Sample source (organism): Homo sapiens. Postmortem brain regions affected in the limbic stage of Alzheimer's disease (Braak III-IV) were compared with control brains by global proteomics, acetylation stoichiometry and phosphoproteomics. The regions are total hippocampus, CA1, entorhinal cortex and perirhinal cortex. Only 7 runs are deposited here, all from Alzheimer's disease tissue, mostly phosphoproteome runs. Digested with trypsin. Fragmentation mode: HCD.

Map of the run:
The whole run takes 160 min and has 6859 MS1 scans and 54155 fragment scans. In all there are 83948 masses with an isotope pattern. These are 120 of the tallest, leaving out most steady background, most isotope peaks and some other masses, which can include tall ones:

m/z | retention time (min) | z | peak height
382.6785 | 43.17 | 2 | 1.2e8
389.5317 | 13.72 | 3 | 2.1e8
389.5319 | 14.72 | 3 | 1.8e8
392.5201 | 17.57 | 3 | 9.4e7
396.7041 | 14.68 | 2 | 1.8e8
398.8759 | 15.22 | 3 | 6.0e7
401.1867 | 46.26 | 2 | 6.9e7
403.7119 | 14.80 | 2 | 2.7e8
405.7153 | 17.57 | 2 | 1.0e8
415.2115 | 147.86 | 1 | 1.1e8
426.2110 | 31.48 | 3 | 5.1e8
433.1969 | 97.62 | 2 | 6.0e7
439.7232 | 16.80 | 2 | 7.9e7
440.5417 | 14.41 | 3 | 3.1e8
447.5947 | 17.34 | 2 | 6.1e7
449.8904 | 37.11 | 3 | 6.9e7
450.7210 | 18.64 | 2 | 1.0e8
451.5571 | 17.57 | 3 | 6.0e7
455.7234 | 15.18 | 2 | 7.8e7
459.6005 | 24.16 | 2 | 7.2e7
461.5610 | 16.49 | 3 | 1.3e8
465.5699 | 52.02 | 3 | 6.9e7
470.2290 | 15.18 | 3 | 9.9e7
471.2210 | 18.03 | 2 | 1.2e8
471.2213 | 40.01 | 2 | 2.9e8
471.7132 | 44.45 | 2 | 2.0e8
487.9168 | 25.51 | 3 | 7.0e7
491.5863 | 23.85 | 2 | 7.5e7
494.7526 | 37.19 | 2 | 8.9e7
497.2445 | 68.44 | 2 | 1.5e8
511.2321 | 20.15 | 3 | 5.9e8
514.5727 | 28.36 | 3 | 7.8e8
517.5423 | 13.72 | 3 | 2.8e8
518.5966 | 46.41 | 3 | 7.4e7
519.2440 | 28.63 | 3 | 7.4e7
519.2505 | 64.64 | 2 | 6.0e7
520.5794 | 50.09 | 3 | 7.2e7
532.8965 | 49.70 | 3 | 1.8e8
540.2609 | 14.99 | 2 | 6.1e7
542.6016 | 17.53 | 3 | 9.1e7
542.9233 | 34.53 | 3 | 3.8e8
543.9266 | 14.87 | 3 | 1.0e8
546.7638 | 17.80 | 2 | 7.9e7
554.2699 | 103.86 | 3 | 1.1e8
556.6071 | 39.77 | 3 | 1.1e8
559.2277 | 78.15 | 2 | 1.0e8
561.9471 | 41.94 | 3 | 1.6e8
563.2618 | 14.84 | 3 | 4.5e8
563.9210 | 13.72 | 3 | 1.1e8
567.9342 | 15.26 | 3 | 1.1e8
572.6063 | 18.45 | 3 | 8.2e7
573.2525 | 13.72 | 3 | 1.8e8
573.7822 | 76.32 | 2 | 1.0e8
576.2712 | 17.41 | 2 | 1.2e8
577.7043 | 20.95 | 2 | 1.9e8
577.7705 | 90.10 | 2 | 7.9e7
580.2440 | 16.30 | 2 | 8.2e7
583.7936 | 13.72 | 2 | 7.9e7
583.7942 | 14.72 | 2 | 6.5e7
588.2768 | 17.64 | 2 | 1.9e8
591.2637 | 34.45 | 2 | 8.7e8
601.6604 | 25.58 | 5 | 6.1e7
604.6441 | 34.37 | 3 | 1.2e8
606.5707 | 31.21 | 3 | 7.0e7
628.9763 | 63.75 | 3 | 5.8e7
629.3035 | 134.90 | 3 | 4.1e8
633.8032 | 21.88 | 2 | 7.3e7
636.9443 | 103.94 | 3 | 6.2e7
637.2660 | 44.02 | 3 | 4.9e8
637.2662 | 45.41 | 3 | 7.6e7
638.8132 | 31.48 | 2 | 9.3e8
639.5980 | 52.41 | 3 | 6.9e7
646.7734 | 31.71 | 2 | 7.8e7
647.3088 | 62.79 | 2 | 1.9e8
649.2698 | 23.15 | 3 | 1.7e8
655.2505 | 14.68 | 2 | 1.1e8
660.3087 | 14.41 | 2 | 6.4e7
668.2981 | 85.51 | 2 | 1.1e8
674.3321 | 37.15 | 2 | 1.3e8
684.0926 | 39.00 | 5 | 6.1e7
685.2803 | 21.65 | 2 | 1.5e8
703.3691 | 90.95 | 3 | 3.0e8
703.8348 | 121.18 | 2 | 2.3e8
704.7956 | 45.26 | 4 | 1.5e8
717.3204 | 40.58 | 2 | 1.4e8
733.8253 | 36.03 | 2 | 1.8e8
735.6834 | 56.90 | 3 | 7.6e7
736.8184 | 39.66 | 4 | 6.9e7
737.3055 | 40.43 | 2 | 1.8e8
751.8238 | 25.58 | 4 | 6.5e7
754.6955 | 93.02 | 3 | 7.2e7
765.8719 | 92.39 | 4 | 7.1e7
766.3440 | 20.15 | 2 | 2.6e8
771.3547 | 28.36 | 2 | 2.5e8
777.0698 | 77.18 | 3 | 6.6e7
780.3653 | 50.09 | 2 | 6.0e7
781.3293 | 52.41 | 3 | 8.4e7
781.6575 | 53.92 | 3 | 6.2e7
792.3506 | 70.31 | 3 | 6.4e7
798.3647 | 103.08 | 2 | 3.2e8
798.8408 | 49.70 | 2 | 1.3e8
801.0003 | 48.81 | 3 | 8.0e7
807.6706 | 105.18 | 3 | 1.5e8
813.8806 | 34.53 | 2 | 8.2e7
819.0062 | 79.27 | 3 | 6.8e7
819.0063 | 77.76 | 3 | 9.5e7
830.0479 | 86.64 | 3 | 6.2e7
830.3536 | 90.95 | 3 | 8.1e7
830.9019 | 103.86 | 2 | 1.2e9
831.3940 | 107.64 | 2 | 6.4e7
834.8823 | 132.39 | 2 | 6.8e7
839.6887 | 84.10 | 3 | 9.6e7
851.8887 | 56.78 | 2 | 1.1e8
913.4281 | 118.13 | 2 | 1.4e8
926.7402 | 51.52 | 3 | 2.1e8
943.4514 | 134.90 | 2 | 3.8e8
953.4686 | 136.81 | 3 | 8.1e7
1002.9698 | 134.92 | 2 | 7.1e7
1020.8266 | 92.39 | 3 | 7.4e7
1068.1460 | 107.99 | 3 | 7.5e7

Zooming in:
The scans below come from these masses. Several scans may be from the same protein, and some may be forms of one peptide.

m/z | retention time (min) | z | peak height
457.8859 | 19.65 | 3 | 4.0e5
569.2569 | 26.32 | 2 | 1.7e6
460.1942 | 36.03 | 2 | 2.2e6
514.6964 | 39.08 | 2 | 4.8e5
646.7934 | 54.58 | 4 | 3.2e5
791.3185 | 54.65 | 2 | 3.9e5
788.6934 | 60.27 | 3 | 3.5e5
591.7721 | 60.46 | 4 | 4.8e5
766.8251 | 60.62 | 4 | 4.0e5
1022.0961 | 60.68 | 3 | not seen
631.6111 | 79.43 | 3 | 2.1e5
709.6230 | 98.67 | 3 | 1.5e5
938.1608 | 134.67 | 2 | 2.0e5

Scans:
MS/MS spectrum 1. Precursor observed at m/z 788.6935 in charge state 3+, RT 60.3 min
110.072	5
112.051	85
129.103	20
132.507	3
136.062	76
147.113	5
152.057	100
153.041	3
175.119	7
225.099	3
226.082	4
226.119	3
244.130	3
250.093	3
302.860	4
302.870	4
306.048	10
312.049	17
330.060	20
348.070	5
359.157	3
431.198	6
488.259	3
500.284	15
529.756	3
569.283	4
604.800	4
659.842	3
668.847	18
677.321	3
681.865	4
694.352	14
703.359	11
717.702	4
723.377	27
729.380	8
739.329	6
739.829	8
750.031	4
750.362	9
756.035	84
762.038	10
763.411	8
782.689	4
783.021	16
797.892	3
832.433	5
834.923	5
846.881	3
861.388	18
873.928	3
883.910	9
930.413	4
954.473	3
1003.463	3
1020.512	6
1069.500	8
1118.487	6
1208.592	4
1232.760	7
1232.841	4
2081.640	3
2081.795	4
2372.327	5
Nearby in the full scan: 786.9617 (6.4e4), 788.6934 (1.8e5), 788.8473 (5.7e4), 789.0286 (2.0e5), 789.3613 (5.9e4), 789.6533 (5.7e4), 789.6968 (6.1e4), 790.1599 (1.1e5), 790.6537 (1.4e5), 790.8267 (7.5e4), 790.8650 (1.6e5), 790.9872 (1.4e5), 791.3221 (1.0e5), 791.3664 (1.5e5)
ID: KDDALELQSHAKS[Phospho]PPS[Phospho]PVER (confidence 99%)
Protein: A-kinase anchor protein 12 (AKAP12, Q02952)
Fragment matches:
110.072: immonium H
175.119: y1
226.119: b2-H2O
244.130: b2
359.157: b3
431.198: y7++
500.284: y4
529.756: y9-H3PO4++
569.283: b10++
604.800: b11++
659.842: b12-H2O++
668.847: b12++
677.321: y12-H3PO4++
703.359: b13-H3PO4++
756.035: precursor-H3PO4+++
763.411: y7-H3PO4
782.689: precursor-H2O+++
783.021: precursor-NH3+++
797.892: y14-H3PO4++
846.881: y14++
861.388: y7
883.910: b16-H3PO4++
930.413: y8-H3PO4
954.473: y17-H3PO4++
1003.463: y17++
1069.500: y19-H3PO4++
1118.487: y19++
1208.592: b11

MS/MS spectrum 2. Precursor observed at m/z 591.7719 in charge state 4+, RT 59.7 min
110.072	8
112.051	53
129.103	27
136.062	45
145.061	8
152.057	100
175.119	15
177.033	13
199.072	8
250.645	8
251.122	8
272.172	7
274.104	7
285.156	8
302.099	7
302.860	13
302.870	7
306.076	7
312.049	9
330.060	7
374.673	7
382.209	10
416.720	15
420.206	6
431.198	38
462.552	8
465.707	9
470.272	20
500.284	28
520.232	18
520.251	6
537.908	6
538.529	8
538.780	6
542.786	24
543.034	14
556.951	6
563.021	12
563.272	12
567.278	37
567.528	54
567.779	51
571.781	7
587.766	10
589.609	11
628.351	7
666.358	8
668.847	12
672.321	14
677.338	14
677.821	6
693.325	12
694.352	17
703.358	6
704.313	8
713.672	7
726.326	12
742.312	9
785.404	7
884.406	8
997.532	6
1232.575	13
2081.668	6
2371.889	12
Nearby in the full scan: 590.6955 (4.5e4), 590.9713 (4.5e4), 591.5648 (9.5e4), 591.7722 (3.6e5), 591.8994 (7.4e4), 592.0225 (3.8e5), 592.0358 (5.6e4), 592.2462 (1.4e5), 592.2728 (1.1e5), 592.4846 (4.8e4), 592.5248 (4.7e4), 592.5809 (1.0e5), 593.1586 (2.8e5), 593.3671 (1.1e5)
Same neutral mass as scan 1, in a different charge state. Shared peaks include scan 1's b12++, y1, y4 and y7++.
ID: KDDALELQSHAKS[Phospho]PPS[Phospho]PVER (confidence 85%)
Protein: A-kinase anchor protein 12 (AKAP12, Q02952)
Fragment matches:
110.072: immonium H
175.119: y1
250.645: y4++
285.156: y5-H3PO4++
302.099: int DDA
382.209: y7-H3PO4++
431.198: y7++
465.707: y8-H3PO4++
500.284: y4
567.278: precursor-H3PO4++++
567.528: precursor-H3PO4++++ iso1
567.779: precursor-H3PO4++++ iso2
666.358: y6-H3PO4
668.847: b12++
672.321: b6
703.358: b13-H3PO4++
785.404: b7

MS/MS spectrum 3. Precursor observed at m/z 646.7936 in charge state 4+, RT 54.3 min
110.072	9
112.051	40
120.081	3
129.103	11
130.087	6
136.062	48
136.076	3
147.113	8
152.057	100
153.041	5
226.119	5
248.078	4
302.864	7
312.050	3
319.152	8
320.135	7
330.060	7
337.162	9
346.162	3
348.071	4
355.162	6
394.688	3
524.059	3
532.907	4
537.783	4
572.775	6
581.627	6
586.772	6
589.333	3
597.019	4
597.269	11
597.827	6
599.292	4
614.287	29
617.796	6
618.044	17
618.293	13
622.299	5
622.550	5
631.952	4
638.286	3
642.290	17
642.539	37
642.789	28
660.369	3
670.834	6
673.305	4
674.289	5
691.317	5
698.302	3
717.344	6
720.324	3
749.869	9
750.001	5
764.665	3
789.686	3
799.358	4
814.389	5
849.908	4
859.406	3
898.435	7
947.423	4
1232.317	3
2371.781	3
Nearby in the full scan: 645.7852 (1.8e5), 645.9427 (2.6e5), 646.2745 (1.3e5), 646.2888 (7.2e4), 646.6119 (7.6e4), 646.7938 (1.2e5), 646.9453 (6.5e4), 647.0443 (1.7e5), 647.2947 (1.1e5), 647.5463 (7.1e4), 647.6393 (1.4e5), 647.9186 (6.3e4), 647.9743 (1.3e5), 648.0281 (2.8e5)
ID: QAHPQEPAESAHEPRLS[Phospho]AEYEK (confidence 90%)
Protein: A-kinase anchor protein 12 (AKAP12, Q02952)
Fragment matches:
110.072: immonium H
129.103: y1-H2O
130.087: y1-NH3
136.076: immonium Y
147.113: y1
319.152: b3-H2O
320.135: b3-NH3
337.162: b3
346.162: b6++
355.162: int PQE
394.688: b7++
532.907: y13+++
537.783: y9-H3PO4++
586.772: y9++
597.019: y20++++
597.269: y20++++ iso1
622.299: precursor-H3PO4++++
622.550: precursor-H3PO4++++ iso1
631.952: y16+++
642.290: b12++
642.539: precursor-NH3++++
642.789: precursor-NH3++++ iso1
670.834: y11-H3PO4++
673.305: b6-H2O
674.289: b6-NH3
691.317: b6
698.302: b13-NH3++
749.869: y13-H3PO4++
750.001: y19+++
814.389: y14-H3PO4++
849.908: y15-H3PO4++
859.406: b8
898.435: y16-H3PO4++
947.423: y16++

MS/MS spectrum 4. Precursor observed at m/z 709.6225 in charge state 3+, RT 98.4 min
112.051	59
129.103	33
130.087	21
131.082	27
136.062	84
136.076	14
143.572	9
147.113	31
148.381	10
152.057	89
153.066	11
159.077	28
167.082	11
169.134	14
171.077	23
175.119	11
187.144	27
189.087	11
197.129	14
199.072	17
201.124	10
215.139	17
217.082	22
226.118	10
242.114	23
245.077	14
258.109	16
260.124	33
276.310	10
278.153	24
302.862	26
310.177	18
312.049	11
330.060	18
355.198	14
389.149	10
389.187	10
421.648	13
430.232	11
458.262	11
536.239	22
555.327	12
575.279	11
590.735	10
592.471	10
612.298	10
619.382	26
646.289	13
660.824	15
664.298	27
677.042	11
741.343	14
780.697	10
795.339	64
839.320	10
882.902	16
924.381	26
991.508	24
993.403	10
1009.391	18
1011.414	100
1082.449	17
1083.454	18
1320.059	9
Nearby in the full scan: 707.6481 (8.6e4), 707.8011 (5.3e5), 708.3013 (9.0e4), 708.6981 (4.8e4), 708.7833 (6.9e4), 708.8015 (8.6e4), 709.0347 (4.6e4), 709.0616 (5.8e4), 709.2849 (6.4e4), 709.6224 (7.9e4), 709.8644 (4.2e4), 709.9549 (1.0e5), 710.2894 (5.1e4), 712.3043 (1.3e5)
ID: SATLSS[Phospho]TESTASEMQEEMK (confidence 50%); SATLS[Phospho]STESTASEMQEEMK (confidence 25%); SATLSST[Phospho]ESTASEMQEEMK (confidence 20%)
Protein: A-kinase anchor protein 12 (AKAP12, Q02952)
Fragment matches for the leading candidate:
129.103: y1-H2O
130.087: y1-NH3
131.082: a2
147.113: y1
159.077: b2
242.114: b3-H2O
260.124: b3
278.153: y2
355.198: b4-H2O
389.149: int EMQ
389.187: y3-H2O
536.239: y4
646.289: y5-H2O
664.298: y5
795.339: y6
839.320: b8-H2O
924.381: y7
993.403: y8-H2O
1011.414: y8
1082.449: y9
1083.454: y9 iso1

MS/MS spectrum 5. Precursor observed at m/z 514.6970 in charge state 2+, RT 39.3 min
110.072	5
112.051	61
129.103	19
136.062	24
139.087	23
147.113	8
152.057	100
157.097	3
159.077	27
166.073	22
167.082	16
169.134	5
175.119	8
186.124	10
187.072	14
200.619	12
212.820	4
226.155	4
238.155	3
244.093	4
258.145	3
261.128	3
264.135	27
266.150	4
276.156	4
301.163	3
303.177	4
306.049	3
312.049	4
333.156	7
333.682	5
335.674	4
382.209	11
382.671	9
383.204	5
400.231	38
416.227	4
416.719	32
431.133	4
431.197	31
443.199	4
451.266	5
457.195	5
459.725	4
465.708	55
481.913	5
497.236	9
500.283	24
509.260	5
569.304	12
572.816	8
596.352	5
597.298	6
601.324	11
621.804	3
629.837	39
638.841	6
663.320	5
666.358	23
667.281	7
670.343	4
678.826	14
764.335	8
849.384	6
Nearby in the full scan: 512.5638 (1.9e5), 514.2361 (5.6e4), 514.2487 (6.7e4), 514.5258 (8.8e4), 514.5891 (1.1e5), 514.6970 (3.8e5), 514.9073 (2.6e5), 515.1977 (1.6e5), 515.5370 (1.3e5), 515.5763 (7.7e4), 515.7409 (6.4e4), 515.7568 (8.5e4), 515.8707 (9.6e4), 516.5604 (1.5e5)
Against scan 2, this peptide measures about 1335.68 Da lighter. The peaks in common include that scan's y1, y4 and y7++.
ID: S[Phospho]PPS[Phospho]PVER (confidence 99%)
Protein: A-kinase anchor protein 12 (AKAP12, Q02952)
Fragment matches:
167.082: b2-H3PO4
175.119: y1
264.135: b3-H3PO4
333.682: y6-H3PO4++
382.209: y7-H3PO4++
382.671: y6++
431.133: b4-H3PO4
431.197: y7++
465.708: precursor-H3PO4++
500.283: y4
569.304: y5-H3PO4
666.358: y6-H3PO4
667.281: y5
764.335: y6

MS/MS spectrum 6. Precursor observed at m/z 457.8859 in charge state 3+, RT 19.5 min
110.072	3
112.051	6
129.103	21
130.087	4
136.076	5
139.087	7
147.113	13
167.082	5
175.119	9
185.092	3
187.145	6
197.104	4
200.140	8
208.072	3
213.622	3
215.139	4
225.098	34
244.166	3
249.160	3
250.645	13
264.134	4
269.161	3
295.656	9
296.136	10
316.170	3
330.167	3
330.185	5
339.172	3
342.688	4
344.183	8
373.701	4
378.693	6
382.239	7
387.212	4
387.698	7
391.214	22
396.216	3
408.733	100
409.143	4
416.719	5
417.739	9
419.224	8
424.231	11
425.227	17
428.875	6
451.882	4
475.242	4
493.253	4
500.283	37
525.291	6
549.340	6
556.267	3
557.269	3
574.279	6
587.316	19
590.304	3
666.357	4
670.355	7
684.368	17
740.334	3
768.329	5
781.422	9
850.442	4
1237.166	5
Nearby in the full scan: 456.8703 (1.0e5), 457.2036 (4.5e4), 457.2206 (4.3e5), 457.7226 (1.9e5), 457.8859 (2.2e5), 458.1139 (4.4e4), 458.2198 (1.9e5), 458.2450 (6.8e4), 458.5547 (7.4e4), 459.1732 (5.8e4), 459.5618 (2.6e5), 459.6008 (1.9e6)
Relative to scan 2, the neutral mass is about 992.42 Da lighter. Shared peaks include that scan's y1, y4 and y4++.
ID: SHAKS[Phospho]PPSPVER (confidence 99%)
Protein: A-kinase anchor protein 12 (AKAP12, Q02952)
Fragment matches:
110.072: immonium H
167.082: int PS-H2O
175.119: y1
185.092: int PS
197.104: a2
200.140: int AK
225.098: b2
250.645: y4++
295.656: b6-H3PO4++
296.136: b3
342.688: y6++
344.183: b7-H3PO4++
387.698: b8-H3PO4++
391.214: y7++
424.231: b4
425.227: precursor-H3PO4+++
428.875: y11+++
451.882: precursor-H2O+++
493.253: b5-H3PO4
500.283: y4
525.291: y10-H3PO4++
574.279: y10++
587.316: y5
590.304: b6-H3PO4
666.357: y6-H2O
684.368: y6
781.422: y7
850.442: y8-H3PO4

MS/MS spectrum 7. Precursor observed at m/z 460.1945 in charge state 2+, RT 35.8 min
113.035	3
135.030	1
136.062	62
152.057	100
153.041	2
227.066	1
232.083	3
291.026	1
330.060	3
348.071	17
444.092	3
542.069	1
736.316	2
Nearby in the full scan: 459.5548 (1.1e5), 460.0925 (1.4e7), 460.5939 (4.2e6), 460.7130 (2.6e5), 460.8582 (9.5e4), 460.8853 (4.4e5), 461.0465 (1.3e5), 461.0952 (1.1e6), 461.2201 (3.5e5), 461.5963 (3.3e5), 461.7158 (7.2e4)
ID: LS[Phospho]AEYEK (confidence 40%); LSAEY[Phospho]EK (confidence 20%)
Protein: A-kinase anchor protein 12 (AKAP12, Q02952), if the peptide is right
Fragment matches for the leading candidate: none

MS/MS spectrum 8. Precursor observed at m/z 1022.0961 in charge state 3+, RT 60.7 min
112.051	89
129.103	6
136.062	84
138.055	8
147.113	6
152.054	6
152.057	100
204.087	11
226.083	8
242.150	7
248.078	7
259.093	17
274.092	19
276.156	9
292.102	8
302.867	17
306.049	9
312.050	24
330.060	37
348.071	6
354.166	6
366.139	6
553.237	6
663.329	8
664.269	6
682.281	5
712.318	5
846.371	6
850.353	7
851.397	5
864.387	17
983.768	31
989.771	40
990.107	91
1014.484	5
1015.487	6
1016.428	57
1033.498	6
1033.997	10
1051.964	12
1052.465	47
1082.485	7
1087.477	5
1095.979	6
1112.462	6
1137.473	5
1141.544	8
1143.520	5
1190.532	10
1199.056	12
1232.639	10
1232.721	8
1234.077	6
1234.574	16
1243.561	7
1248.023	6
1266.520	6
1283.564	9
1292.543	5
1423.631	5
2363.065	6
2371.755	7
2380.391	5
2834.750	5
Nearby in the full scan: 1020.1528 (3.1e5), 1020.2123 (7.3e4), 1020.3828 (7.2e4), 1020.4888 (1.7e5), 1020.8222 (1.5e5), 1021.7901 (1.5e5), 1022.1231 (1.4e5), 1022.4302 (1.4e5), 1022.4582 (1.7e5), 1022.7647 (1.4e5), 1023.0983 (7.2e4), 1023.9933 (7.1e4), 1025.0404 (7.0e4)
ID: EQSHAEIS[Phospho]PPAESGQAVEEC[Carbamidomethyl]KEEGEEK (confidence 90%)
Protein: A-kinase anchor protein 12 (AKAP12, Q02952)
Fragment matches:
129.103: y1-H2O
147.113: y1
276.156: y2
553.237: b5
664.269: b6-H2O
682.281: b6
850.353: b16++
864.387: b8-H3PO4
1016.428: precursor-NH3+++
1051.964: y19++
1137.473: y9
1248.023: y22-NH3++
1266.520: y10

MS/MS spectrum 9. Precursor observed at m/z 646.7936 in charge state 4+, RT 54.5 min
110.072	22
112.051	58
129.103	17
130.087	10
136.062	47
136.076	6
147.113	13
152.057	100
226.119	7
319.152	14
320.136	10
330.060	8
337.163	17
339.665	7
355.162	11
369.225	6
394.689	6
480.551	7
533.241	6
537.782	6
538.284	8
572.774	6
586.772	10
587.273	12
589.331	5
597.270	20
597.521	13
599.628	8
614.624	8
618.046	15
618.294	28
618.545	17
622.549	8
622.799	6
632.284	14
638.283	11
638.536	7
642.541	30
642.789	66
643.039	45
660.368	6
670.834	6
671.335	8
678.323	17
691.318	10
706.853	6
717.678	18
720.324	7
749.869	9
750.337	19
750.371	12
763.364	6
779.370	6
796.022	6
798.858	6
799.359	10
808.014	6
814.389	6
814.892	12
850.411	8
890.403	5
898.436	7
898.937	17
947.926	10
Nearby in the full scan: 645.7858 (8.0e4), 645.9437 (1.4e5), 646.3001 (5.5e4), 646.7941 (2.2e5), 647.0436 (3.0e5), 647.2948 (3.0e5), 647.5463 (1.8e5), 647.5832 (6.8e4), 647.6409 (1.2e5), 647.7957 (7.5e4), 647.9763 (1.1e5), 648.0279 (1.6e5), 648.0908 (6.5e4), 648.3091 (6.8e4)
The same precursor as scan 3 and at about the same time. Recurring here: scan 3's b3, b6, b7++, y1 and y9++.
ID: QAHPQEPAESAHEPRLS[Phospho]AEYEK (confidence 90%)
Protein: A-kinase anchor protein 12 (AKAP12, Q02952)
Fragment matches:
110.072: immonium H
129.103: y1-H2O
130.087: y1-NH3
136.076: immonium Y
147.113: y1
319.152: b3-H2O
320.136: b3-NH3
337.163: b3
355.162: int PQE
394.689: b7++
537.782: y9-H3PO4++
538.284: y9-H3PO4++ iso1
586.772: y9++
587.273: y9++ iso1
642.541: precursor-NH3++++
642.789: precursor-NH3++++ iso1
643.039: precursor-NH3++++ iso2
670.834: y11-H3PO4++
671.335: y11-H3PO4++ iso1
691.318: b6
749.869: y13-H3PO4++
750.371: y13-H3PO4++ iso1
798.858: y13++
799.359: y13++ iso1
814.389: y14-H3PO4++
898.436: y16-H3PO4++

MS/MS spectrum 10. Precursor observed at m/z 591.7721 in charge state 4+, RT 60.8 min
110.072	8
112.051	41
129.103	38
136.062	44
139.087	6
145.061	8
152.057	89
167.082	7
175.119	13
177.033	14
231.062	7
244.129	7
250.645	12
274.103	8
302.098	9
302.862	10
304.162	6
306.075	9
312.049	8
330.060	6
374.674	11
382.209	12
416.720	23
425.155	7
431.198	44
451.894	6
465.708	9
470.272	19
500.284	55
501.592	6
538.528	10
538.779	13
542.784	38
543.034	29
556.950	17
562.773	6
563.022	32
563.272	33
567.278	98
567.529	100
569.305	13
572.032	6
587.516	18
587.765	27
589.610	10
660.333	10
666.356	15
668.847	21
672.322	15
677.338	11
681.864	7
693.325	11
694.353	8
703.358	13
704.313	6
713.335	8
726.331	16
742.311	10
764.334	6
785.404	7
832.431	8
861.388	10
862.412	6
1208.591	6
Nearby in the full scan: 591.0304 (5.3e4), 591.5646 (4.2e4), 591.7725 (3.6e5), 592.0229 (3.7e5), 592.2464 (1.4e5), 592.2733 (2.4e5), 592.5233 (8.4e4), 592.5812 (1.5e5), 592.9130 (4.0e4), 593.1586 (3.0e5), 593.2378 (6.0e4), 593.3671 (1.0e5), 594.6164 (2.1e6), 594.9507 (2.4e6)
Same neutral mass as scan 1, at another charge and at about the same time. The peaks in common include scan 1's b2, b11, b12++, y1, y4, y7 and y7++.
ID: KDDALELQSHAKS[Phospho]PPS[Phospho]PVER (confidence 98%)
Protein: A-kinase anchor protein 12 (AKAP12, Q02952)
Fragment matches:
110.072: immonium H
175.119: y1
244.129: b2
250.645: y4++
302.098: int DDA
304.162: y2
382.209: y7-H3PO4++
431.198: y7++
465.708: y8-H3PO4++
500.284: y4
567.278: precursor-H3PO4++++
567.529: precursor-H3PO4++++ iso1
569.305: y5-H3PO4
587.516: precursor-NH3++++
587.765: precursor-NH3++++ iso1
660.333: b12-NH3++
666.356: y6-H3PO4
668.847: b12++
672.322: b6
703.358: b13-H3PO4++
764.334: y6
785.404: b7
861.388: y7
862.412: y15-H3PO4++
1208.591: b11

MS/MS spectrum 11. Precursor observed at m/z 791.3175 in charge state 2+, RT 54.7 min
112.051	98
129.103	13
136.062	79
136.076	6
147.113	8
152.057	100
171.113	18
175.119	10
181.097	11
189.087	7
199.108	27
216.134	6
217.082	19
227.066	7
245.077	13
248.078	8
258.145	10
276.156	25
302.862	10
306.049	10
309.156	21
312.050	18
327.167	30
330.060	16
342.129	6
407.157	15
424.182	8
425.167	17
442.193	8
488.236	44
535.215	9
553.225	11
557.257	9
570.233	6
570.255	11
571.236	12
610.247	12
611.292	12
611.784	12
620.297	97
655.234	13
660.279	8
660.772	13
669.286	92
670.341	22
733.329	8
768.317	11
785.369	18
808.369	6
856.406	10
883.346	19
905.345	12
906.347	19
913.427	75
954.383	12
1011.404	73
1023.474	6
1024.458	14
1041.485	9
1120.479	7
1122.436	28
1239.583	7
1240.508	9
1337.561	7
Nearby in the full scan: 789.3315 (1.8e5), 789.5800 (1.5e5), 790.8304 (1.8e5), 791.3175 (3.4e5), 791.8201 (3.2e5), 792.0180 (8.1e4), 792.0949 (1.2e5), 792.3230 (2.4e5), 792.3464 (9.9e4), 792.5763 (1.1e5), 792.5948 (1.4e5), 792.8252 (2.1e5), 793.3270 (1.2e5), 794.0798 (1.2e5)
ID: EDPTQGADLS[Phospho]PDEK (confidence 99%)
Protein: A-kinase anchor protein 12 (AKAP12, Q02952)
Fragment matches:
129.103: y1-H2O
147.113: y1
171.113: int PT-CO
181.097: int PT-H2O
199.108: int PT
217.082: a2
227.066: b2-H2O
245.077: b2
258.145: y2-H2O
276.156: y2
309.156: int PTQ-H2O
327.167: int PTQ
342.129: b3
425.167: b4-H2O
442.193: int DPTQ
488.236: y4
553.225: b5-H2O
557.257: y5-H3PO4
570.233: y10++
570.255: int PTQGAD
571.236: b5
610.247: b6-H2O
620.297: y12-H3PO4++
655.234: y5
660.279: y12-H2O++
660.772: y12-NH3++
669.286: y12++
670.341: y6-H3PO4
768.317: y6
785.369: y7-H3PO4
856.406: y8-H3PO4
883.346: y7
913.427: y9-H3PO4
954.383: y8
1011.404: y9
1041.485: y10-H3PO4
1122.436: y10-NH3
1239.583: y12-H3PO4
1240.508: y11
1337.561: y12

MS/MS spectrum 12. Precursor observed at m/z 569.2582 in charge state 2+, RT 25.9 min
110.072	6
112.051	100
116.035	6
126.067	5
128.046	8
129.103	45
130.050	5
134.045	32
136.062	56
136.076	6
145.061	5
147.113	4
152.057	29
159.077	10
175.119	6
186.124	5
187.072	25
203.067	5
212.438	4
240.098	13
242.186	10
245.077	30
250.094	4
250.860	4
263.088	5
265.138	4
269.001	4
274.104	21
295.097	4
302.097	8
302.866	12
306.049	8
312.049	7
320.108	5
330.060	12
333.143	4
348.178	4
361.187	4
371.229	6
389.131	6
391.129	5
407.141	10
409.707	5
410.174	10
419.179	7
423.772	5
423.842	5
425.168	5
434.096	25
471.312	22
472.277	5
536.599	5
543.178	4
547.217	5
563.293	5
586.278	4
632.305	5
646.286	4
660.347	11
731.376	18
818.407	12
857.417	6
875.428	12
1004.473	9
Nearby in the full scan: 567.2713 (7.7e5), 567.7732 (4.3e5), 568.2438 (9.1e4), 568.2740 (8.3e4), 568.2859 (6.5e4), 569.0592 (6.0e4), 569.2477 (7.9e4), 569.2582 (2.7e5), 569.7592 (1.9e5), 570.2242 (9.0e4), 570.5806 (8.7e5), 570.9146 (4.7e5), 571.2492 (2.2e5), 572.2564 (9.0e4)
ID: LKETC[Carbamidomethyl]VSGED (confidence 99%)
Protein: A-kinase anchor protein 12 (AKAP12, Q02952)
Fragment matches:
116.035: y1-H2O
134.045: y1
242.186: b2
245.077: y2-H2O
263.088: y2
274.104: int SGE
302.097: y3-H2O
320.108: y3
371.229: b3
389.131: y4-H2O
391.129: int ETC[Carbamidomethyl]
407.141: y4
409.707: b7++
472.277: b4
632.305: b5
731.376: b6
818.407: b7
857.417: b8-H2O
875.428: b8
1004.473: b9

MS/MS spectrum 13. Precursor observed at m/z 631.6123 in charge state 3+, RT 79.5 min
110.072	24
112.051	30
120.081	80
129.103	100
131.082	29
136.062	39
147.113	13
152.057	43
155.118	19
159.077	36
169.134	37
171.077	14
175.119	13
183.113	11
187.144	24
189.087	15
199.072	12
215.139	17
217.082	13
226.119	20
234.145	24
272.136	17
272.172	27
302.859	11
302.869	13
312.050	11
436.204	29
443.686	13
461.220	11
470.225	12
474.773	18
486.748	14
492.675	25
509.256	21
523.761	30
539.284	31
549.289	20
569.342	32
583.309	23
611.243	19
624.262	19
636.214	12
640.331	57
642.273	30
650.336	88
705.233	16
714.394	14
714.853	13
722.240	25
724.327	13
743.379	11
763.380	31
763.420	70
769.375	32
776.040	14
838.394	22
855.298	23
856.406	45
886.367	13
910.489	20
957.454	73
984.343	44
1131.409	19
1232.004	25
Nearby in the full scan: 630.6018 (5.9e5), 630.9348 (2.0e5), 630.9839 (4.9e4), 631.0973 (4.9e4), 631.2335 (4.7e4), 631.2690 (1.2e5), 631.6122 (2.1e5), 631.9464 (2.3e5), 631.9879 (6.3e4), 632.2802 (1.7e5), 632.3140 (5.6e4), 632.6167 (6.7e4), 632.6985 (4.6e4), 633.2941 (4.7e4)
ID: SAES[Phospho]PTSPVTSETGSTFK (confidence 65%); SAESPTS[Phospho]PVTSETGSTFK (confidence 20%); SAESPT[Phospho]SPVTSETGSTFK (confidence 5%)
Protein: A-kinase anchor protein 12 (AKAP12, Q02952)
Fragment matches for the leading candidate:
120.081: immonium F
129.103: y1-H2O
131.082: a2
147.113: y1
159.077: b2
470.225: y9-H2O++
539.284: y5
583.309: int PTSPVT
640.331: y6
642.273: b7-H3PO4
722.240: b7-H2O
769.375: y7
838.394: b9-H3PO4
856.406: y8
957.454: y9

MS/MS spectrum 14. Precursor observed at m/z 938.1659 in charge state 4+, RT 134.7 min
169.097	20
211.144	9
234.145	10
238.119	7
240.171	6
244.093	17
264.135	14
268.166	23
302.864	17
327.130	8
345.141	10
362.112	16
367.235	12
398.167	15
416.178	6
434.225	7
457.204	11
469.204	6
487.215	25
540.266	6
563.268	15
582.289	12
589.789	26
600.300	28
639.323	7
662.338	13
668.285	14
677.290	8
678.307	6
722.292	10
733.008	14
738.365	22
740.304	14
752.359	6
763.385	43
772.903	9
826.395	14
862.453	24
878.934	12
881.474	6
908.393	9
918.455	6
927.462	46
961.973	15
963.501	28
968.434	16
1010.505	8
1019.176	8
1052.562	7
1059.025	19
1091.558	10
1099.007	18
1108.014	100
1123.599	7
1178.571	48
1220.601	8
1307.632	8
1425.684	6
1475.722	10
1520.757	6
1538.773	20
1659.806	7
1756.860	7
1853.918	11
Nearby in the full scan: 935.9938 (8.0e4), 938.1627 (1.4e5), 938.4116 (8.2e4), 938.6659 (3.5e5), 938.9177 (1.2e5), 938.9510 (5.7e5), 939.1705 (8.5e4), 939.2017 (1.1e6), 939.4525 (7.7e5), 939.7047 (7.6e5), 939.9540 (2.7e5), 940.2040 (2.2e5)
ID: QEQAPVEDAGPTGANEDDS[Phospho]DVPAVVPLSEYDAVER (confidence 30%); QEQAPVEDAGPT[Phospho]GANEDDSDVPAVVPLSEYDAVER (confidence 25%)
Protein: A-kinase anchor protein 12 (AKAP12, Q02952), if the peptide is right
Fragment matches for the leading candidate:
457.204: b4
589.789: y10++
639.323: y11++
752.359: y6
772.903: y14++
968.434: b9
1178.571: y10

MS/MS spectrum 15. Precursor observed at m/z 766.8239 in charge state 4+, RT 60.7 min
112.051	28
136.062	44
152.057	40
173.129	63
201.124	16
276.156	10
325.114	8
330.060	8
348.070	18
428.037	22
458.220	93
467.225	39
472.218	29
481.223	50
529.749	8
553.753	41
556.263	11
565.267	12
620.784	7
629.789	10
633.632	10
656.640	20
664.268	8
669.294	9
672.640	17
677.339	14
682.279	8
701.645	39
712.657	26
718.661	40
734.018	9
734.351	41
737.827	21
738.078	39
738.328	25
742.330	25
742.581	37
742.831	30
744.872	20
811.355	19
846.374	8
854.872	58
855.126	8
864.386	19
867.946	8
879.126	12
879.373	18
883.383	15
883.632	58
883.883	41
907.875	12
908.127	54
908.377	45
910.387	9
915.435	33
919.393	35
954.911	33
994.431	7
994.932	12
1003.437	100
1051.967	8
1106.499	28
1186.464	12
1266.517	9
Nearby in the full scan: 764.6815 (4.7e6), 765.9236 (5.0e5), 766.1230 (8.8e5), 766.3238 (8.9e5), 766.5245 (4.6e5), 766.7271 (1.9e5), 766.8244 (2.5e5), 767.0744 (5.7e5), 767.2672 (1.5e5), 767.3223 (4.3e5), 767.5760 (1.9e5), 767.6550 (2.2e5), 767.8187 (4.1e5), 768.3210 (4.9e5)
Same neutral mass as scan 8, at another charge and at about the same time. Recurring here: scan 8's b6, y2, y10 and y19++.
ID: EQSHAEIS[Phospho]PPAESGQAVEEC[Carbamidomethyl]KEEGEEK (confidence 85%); EQS[Phospho]HAEISPPAESGQAVEEC[Carbamidomethyl]KEEGEEK (confidence 5%)
Protein: A-kinase anchor protein 12 (AKAP12, Q02952)
Fragment matches for the leading candidate:
276.156: y2
481.223: b9-H3PO4++
529.749: b10-H3PO4++
565.267: b11-H3PO4++
629.789: b12-H3PO4++
664.268: b6-H2O
669.294: y18+++
682.279: b6
701.645: y19+++
742.330: precursor-H3PO4++++
742.581: precursor-H3PO4++++ iso1
742.831: precursor-H3PO4++++ iso2
811.355: y14++
854.872: y15++
864.386: b8-H3PO4
910.387: y16-H2O++
919.393: y16++
954.911: y17++
994.431: y18-H2O++
994.932: y18-NH3++
1003.437: y18++
1051.967: y19++
1266.517: y10

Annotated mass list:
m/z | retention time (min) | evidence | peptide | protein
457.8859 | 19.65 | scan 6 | SHAKS[Phospho]PPSPVER | AKAP12
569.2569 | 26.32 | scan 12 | LKETC[Carbamidomethyl]VSGED | AKAP12
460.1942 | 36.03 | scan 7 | LS[Phospho]AEYEK (only a guess) | AKAP12, if the peptide is right
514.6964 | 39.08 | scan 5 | S[Phospho]PPS[Phospho]PVER | AKAP12
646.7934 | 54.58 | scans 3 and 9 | QAHPQEPAESAHEPRLS[Phospho]AEYEK | AKAP12
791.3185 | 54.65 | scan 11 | EDPTQGADLS[Phospho]PDEK | AKAP12
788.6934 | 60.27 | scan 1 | KDDALELQSHAKS[Phospho]PPS[Phospho]PVER | AKAP12
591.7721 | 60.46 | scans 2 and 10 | KDDALELQSHAKS[Phospho]PPS[Phospho]PVER | AKAP12
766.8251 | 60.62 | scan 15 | EQSHAEIS[Phospho]PPAESGQAVEEC[Carbamidomethyl]KEEGEEK (site uncertain) | AKAP12
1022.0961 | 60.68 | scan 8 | EQSHAEIS[Phospho]PPAESGQAVEEC[Carbamidomethyl]KEEGEEK | AKAP12
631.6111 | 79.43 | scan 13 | SAES[Phospho]PTSPVTSETGSTFK (site uncertain) | AKAP12
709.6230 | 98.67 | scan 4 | SATLSS[Phospho]TESTASEMQEEMK (site uncertain) | AKAP12
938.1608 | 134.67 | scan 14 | QEQAPVEDAGPTGANEDDS[Phospho]DVPAVVPLSEYDAVER (only a guess) | AKAP12, if the peptide is right

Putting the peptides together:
- Scans 1, 2, 3, 4, 5, 6, 8, 9, 10, 11, 12, 13 and 15: 9 peptides of A-kinase anchor protein 12 (AKAP12, Q02952). These scans cover residues 246-272, 280-297, 355-376, 466-487, 640-658 and 1316-1335 of its 1782 residues. Scans 7 and 14 may belong here too.